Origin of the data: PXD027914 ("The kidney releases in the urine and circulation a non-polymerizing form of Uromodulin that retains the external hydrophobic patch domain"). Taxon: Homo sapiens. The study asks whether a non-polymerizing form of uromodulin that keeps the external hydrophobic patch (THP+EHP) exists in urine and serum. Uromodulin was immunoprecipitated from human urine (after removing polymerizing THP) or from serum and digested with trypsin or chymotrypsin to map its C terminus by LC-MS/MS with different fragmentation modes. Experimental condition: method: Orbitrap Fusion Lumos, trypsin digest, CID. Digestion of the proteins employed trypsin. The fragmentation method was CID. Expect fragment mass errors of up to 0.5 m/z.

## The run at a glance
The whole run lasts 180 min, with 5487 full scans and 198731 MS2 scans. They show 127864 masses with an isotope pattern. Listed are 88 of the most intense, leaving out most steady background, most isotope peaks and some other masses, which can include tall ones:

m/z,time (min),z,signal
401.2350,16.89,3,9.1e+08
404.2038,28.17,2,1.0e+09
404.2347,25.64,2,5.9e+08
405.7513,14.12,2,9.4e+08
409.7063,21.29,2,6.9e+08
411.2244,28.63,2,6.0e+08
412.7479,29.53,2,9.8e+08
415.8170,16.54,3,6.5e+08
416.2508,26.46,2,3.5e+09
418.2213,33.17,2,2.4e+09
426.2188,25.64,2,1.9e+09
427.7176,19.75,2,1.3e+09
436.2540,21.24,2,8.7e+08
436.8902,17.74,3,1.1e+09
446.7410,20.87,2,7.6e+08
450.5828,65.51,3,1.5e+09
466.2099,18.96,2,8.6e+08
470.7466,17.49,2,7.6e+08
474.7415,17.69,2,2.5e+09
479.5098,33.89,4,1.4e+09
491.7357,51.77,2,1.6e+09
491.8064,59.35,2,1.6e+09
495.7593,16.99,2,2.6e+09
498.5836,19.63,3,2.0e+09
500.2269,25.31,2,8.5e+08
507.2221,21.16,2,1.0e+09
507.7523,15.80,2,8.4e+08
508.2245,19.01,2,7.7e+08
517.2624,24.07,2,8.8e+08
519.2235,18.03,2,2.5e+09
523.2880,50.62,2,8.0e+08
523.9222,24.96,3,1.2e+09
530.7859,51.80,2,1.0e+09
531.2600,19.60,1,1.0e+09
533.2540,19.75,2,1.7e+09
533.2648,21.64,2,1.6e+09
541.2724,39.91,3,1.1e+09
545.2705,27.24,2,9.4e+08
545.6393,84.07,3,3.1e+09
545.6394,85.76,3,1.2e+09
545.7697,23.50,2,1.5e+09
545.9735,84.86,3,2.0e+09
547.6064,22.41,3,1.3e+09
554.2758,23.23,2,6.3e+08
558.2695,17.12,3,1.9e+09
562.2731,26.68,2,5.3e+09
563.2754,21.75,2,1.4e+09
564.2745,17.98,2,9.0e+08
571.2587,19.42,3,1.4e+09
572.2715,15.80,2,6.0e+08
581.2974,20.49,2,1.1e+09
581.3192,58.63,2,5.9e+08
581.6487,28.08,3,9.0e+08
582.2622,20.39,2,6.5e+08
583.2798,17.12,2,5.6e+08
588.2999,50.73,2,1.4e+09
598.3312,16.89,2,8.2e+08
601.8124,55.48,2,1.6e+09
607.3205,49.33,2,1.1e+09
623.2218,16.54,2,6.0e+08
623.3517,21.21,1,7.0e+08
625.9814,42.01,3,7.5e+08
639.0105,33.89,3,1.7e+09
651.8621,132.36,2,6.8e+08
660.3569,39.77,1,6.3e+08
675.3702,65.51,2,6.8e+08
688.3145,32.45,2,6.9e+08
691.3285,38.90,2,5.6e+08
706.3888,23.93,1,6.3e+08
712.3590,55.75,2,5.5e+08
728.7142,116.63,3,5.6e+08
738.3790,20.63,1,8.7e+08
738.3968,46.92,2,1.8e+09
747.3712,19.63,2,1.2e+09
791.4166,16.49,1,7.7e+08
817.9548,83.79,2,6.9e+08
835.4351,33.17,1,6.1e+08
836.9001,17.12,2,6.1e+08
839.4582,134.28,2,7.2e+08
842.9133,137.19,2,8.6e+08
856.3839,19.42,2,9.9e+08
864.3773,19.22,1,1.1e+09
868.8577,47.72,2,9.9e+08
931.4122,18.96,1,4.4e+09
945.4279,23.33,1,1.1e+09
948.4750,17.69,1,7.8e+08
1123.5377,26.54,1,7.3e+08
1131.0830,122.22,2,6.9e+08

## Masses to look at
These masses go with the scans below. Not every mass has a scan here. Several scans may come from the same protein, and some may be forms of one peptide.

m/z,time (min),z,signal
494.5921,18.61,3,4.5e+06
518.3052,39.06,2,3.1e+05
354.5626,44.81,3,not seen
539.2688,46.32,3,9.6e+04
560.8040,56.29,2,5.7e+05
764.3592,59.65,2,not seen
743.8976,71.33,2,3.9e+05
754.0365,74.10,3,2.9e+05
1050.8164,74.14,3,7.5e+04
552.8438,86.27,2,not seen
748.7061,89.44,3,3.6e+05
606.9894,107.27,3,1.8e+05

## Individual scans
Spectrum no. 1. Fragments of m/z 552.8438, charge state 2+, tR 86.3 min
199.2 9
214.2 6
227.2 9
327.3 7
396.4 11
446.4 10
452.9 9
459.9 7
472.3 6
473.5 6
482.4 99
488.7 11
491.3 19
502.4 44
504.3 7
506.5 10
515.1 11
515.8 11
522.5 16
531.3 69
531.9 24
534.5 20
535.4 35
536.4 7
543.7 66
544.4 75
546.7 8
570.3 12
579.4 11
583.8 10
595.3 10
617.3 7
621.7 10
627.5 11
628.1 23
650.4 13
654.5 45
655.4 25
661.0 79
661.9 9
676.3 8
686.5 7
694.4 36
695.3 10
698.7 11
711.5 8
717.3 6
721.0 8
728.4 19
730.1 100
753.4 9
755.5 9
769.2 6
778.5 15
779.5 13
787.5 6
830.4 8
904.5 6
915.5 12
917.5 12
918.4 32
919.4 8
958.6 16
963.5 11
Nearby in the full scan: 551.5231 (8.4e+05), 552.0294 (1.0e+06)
Peak annotations:
m/z 214.2: b2
m/z 327.3: b3
m/z 446.4: y7++
m/z 535.4: y4
m/z 536.4: y4 13C
m/z 543.7: precursor-H2O++
m/z 570.3: b5
m/z 650.4: y5
m/z 717.3: b6
m/z 778.5: y6
m/z 830.4: b7
m/z 958.6: b8
Best match: [Carbamyl]-GLLKDFLKK
Assignment confidence: low

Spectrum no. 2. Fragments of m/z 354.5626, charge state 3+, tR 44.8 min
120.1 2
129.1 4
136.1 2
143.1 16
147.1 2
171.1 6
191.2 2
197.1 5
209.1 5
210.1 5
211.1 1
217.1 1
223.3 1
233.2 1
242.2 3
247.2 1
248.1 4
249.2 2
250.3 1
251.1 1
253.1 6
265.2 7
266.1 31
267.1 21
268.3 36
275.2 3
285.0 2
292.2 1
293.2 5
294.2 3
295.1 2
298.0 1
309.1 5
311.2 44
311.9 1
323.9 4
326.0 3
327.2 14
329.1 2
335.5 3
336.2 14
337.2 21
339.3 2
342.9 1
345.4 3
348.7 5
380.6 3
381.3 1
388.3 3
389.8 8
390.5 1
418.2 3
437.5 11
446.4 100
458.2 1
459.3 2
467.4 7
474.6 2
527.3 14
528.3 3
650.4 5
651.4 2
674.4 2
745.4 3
Peak annotations:
m/z 143.1: a2
m/z 147.1: y1
m/z 171.1: b2
m/z 266.1: b3-H2O
m/z 268.3: y4++
m/z 275.2: y2
m/z 388.3: y3
m/z 389.8: y6++
m/z 437.5: y7-H2O++
m/z 446.4: y7++
m/z 527.3: b5
m/z 528.3: b5 13C
m/z 650.4: y5
m/z 651.4: y5 13C
Best match: GLLKDFLKK
Assignment confidence: very high

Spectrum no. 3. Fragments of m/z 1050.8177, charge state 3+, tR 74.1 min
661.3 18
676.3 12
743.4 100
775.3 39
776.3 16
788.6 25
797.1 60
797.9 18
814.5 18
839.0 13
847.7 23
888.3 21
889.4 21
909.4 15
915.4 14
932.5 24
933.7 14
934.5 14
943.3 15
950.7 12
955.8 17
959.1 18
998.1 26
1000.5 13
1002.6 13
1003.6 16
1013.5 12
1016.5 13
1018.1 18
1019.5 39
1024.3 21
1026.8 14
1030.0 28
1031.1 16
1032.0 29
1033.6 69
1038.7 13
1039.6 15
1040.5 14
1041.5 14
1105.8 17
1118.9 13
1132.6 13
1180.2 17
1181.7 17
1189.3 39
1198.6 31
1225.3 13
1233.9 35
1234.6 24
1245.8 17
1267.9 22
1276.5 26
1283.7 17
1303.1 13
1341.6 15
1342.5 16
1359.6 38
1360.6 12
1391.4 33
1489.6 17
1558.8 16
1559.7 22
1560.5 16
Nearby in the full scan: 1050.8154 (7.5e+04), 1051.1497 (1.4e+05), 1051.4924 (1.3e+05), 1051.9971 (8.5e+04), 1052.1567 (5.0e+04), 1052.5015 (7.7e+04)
Peak annotations:
m/z 661.3: y6
m/z 775.3: y7
m/z 776.3: y7 13C
m/z 797.1: y14++
m/z 847.7: y15++
m/z 888.3: y8
m/z 915.4: b18++
m/z 1032.0: y28+++ or y19-H2O++
m/z 1233.9: y22++
m/z 1245.8: b23++
m/z 1342.5: b13
m/z 1558.8: b15
Best match: GVDVSQVAWQSKGDTPSSC[Carbamidomethyl]C[Carbamidomethyl]IINNSNGNR
Assignment confidence: high

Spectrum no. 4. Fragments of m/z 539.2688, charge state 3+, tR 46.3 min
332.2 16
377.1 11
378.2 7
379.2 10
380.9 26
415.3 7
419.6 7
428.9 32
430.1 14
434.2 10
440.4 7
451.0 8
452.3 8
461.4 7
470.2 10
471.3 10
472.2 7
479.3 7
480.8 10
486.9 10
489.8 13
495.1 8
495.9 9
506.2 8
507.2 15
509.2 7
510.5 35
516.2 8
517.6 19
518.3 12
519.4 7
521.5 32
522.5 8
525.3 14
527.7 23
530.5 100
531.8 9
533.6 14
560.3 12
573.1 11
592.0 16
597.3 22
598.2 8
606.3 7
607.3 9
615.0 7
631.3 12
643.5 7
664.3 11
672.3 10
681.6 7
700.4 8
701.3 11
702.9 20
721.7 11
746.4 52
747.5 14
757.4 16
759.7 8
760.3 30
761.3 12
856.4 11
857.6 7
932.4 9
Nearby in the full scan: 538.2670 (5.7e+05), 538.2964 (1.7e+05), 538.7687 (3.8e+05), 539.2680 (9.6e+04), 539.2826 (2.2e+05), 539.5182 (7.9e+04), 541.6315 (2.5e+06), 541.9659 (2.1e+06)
Peak annotations:
m/z 379.2: b7++
m/z 380.9: y5++
m/z 428.9: b8++
m/z 434.2: y3
m/z 452.3: b4-H2O
m/z 470.2: b4
m/z 510.5: b9++
m/z 516.2: y8++
m/z 533.6: precursor-H2O+++
m/z 592.0: b10++
m/z 597.3: y4
m/z 598.2: y4 13C
m/z 721.7: b12++
m/z 757.4: b7
m/z 760.3: y5
m/z 761.3: y5 13C
m/z 856.4: b8
m/z 857.6: b8 13C
Best match: LRAEDTAVYYC[Carbamidomethyl]VR
Assignment confidence: very high

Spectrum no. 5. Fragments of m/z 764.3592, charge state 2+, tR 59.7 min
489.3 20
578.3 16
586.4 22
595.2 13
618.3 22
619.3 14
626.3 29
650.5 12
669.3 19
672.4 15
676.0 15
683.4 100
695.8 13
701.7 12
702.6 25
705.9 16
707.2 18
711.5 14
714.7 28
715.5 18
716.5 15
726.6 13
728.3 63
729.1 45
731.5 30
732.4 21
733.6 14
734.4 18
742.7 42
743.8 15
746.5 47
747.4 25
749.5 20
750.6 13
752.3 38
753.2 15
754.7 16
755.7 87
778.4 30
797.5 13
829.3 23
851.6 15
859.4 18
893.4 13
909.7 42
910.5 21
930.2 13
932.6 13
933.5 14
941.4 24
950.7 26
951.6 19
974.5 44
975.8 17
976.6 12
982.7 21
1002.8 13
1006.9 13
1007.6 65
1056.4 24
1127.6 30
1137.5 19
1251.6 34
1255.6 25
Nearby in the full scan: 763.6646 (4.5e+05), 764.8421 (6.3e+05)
Peak annotations:
m/z 489.3: y4
m/z 618.3: y5
m/z 626.3: y10++
m/z 669.3: b5
m/z 731.5: y6
m/z 755.7: precursor-H2O++
m/z 797.5: b6
m/z 859.4: y7
m/z 893.4: b7-NH3
m/z 974.5: y8
m/z 1137.5: y9
m/z 1251.6: y10
Best match: YINYDQLEENAR
Assignment confidence: very high

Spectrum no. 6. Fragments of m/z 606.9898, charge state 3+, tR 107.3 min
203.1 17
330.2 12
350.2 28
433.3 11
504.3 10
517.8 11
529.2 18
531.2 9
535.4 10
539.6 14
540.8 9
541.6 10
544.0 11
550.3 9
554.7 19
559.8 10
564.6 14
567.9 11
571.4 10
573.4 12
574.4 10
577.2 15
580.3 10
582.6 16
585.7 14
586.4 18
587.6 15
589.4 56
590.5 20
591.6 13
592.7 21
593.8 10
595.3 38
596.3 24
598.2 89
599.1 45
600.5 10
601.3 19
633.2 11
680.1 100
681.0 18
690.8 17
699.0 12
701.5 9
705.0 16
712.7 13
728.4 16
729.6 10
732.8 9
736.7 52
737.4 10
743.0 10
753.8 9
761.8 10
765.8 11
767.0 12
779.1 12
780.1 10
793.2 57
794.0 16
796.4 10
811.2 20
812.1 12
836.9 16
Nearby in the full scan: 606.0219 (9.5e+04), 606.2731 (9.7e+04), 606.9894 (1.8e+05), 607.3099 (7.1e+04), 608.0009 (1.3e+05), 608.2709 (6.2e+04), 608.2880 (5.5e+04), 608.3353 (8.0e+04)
Peak annotations:
m/z 330.2: b3-H2O
m/z 554.7: y10++
m/z 589.4: y11-H2O++
m/z 598.2: y6 or y11++
m/z 680.1: y12++
m/z 736.7: y13++
m/z 765.8: b13++
m/z 793.2: y14++
Best match: FSLIYSEHPFIVPGGR
Assignment confidence: high

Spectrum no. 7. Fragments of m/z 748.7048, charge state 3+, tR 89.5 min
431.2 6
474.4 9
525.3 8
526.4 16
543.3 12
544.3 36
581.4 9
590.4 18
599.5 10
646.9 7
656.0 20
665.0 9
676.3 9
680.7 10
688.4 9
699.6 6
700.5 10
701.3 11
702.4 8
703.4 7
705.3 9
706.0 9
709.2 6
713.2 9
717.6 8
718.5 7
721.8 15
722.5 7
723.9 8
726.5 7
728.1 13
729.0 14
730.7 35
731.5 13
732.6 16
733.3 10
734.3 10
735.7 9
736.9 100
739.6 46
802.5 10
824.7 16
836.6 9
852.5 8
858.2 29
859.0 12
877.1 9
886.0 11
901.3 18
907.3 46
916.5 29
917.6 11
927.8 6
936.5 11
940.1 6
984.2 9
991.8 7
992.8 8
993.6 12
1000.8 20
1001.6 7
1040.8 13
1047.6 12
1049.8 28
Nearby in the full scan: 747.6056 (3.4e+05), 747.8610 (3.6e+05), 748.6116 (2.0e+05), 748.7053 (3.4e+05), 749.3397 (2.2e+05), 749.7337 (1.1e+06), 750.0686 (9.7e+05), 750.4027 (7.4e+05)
Peak annotations:
m/z 474.4: y4
m/z 599.5: b11++
m/z 665.0: b12++
m/z 688.4: y6
m/z 717.6: y13-H2O++
m/z 721.8: b13++
m/z 726.5: y13++
m/z 802.5: y7
m/z 836.6: b15++
m/z 886.0: b16++
m/z 916.5: y8
m/z 917.6: y8 13C
m/z 936.5: b17++
m/z 992.8: b18++
m/z 1047.6: y9
m/z 1049.8: b19++
Best match: AITHPSWN[Deamidated]STTMNNDVTLLK
Assignment confidence: moderate

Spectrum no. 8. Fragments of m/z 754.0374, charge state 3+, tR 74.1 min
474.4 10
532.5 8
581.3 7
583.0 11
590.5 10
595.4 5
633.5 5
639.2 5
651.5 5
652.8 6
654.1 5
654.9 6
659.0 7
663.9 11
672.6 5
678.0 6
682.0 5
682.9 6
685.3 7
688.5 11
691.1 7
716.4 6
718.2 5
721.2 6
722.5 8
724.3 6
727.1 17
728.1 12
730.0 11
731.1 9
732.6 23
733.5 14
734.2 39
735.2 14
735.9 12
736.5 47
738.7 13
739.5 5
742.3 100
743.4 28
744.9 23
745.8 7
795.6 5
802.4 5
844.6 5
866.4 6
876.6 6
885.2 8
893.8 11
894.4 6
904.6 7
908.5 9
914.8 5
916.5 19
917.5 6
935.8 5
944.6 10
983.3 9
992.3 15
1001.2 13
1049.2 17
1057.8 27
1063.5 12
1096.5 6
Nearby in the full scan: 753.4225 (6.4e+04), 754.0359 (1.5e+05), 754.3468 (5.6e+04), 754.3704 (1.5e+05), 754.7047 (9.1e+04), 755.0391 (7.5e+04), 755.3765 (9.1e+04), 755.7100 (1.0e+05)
Peak annotations:
m/z 474.4: y4
m/z 583.0: y10++
m/z 590.5: b11-H2O++
m/z 633.5: y11++
m/z 663.9: b12-H2O++
m/z 688.5: y6
m/z 730.0: b13++
m/z 734.2: y13++
m/z 802.4: y7
m/z 844.6: b15++
m/z 893.8: b16++
m/z 908.5: b8
m/z 916.5: y8
m/z 917.5: y8 13C
m/z 944.6: b17++
m/z 1001.2: b18++
m/z 1057.8: b19++
m/z 1063.5: y9
m/z 1096.5: b10
Best match: AITHPSWN[Deamidated]STTM[Oxidation]NNDVTLLK
Assignment confidence: high

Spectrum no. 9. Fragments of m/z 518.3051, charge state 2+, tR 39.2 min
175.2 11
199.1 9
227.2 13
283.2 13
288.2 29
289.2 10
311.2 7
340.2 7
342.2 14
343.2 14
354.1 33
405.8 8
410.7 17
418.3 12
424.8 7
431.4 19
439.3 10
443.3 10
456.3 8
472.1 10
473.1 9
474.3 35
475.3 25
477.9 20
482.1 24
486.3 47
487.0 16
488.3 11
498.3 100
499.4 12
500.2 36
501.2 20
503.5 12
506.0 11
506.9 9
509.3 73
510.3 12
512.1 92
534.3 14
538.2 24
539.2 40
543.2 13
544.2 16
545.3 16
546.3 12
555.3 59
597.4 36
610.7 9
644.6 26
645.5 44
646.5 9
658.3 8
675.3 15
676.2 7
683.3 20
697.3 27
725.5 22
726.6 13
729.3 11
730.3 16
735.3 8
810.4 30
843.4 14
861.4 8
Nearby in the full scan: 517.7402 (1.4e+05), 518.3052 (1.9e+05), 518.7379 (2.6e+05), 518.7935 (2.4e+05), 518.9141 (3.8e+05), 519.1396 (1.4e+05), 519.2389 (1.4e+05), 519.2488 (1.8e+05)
Peak annotations:
m/z 175.2: y1
m/z 283.2: a2
m/z 288.2: y2
m/z 311.2: b2
m/z 439.3: b3
m/z 498.3: y4
m/z 499.4: y4 13C
m/z 509.3: precursor-H2O++
m/z 538.2: b4
m/z 597.4: y5
m/z 725.5: y6
m/z 726.6: y6 13C
m/z 730.3: b6-H2O
m/z 843.4: b7-H2O
m/z 861.4: b7
Best match: M[Oxidation]YKVPLIR
Assignment confidence: very high

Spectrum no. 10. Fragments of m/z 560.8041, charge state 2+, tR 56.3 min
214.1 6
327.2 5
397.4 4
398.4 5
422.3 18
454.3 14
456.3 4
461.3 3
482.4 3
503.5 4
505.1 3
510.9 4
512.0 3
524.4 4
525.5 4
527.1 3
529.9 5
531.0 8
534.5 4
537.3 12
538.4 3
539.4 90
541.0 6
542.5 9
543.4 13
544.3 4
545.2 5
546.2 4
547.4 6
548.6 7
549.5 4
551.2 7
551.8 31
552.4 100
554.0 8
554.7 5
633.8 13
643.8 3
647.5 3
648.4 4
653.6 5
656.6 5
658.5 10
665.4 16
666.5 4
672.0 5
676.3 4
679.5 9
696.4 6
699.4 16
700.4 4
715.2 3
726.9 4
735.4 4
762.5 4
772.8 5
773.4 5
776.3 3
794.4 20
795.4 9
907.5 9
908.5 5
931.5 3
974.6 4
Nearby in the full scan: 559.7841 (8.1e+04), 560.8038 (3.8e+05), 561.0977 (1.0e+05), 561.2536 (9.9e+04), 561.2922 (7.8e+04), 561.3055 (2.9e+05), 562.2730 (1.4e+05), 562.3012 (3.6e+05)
Peak annotations:
m/z 214.1: b2
m/z 327.2: b3
m/z 422.3: y3
m/z 454.3: y7++
m/z 456.3: b4
m/z 537.3: y4
m/z 538.4: y4 13C
m/z 551.8: precursor-H2O++
m/z 648.4: y5-NH3
m/z 665.4: y5
m/z 666.5: y5 13C
m/z 699.4: b6
m/z 700.4: b6 13C
m/z 776.3: y6-H2O
m/z 794.4: y6
m/z 795.4: y6 13C
m/z 907.5: y7
m/z 908.5: y7 13C
m/z 974.6: b8
Best match: [Carbamyl]-GLLEKDFQK
Assignment confidence: high

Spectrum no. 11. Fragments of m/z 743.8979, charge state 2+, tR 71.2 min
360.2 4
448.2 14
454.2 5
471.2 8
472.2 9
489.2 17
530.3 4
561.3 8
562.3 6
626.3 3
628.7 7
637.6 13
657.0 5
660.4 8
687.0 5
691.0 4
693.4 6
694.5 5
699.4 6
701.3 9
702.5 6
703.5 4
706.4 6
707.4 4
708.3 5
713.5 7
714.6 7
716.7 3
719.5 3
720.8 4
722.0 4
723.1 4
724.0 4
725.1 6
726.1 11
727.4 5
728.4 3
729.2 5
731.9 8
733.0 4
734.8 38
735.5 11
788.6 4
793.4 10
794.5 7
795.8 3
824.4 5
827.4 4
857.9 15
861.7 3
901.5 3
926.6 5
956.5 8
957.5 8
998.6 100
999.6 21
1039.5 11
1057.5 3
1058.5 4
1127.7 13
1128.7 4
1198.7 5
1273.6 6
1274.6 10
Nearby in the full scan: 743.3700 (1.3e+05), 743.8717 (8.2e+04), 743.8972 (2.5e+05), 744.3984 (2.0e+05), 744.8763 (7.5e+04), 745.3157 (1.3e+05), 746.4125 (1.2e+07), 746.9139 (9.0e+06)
Peak annotations:
m/z 360.2: b4
m/z 448.2: y4
m/z 471.2: b5-H2O
m/z 472.2: b5-NH3
m/z 489.2: b5
m/z 561.3: y5
m/z 660.4: y6
m/z 699.4: b7
m/z 734.8: precursor-H2O++
m/z 788.6: y7
m/z 827.4: b8
m/z 901.5: y8
m/z 926.6: b9
m/z 998.6: y9
m/z 999.6: y9 13C
m/z 1039.5: b10
m/z 1127.7: y10
m/z 1128.7: y10 13C
m/z 1198.7: y11
Best match: SSNAEPLQVLSVSR
Assignment confidence: very high

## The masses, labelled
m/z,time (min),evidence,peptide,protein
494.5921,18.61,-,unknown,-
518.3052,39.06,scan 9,M[Oxidation]YKVPLIR,PGA3 (or a close relative)
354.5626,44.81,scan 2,GLLKDFLKK,PGA3 (or a close relative)
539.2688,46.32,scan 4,LRAEDTAVYYC[Carbamidomethyl]VR,IGHV3-35
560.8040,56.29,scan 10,[Carbamyl]-GLLEKDFQK,SHMT1
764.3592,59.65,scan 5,YINYDQLEENAR,SHMT1
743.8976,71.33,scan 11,SSNAEPLQVLSVSR,CTRL
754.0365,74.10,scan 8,AITHPSWN[Deamidated]STTM[Oxidation]NNDVTLLK,CTRL
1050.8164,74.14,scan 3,GVDVSQVAWQSKGDTPSSC[Carbamidomethyl]C[Carbamidomethyl]IINNSNGNR,KHK
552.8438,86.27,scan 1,[Carbamyl]-GLLKDFLKK (only a guess),"PGA3 (or a close relative), if the peptide is right"
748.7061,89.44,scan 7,AITHPSWN[Deamidated]STTMNNDVTLLK (uncertain),"CTRL, if the peptide is right"
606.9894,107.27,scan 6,FSLIYSEHPFIVPGGR,TREH

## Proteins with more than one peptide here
- Scans 2 and 9: 2 peptides of Pepsin A-3 (PGA3, P0DJD8). These scans cover residues 17-24 and 36-44 of its 388 residues. Each could also come from a close relative. Scan 1 may belong here too.
- Scans 5 and 10: 2 peptides of Serine hydroxymethyltransferase, cytosolic (SHMT1, P34896). These scans cover residues 180-191 and 412-420 of its 483 residues.
- Scans 8 and 11: 2 peptides of Chymotrypsin-like protease CTRL-1 (CTRL, P40313). These scans cover residues 93-126 of its 264 residues. Scan 7 may belong here too.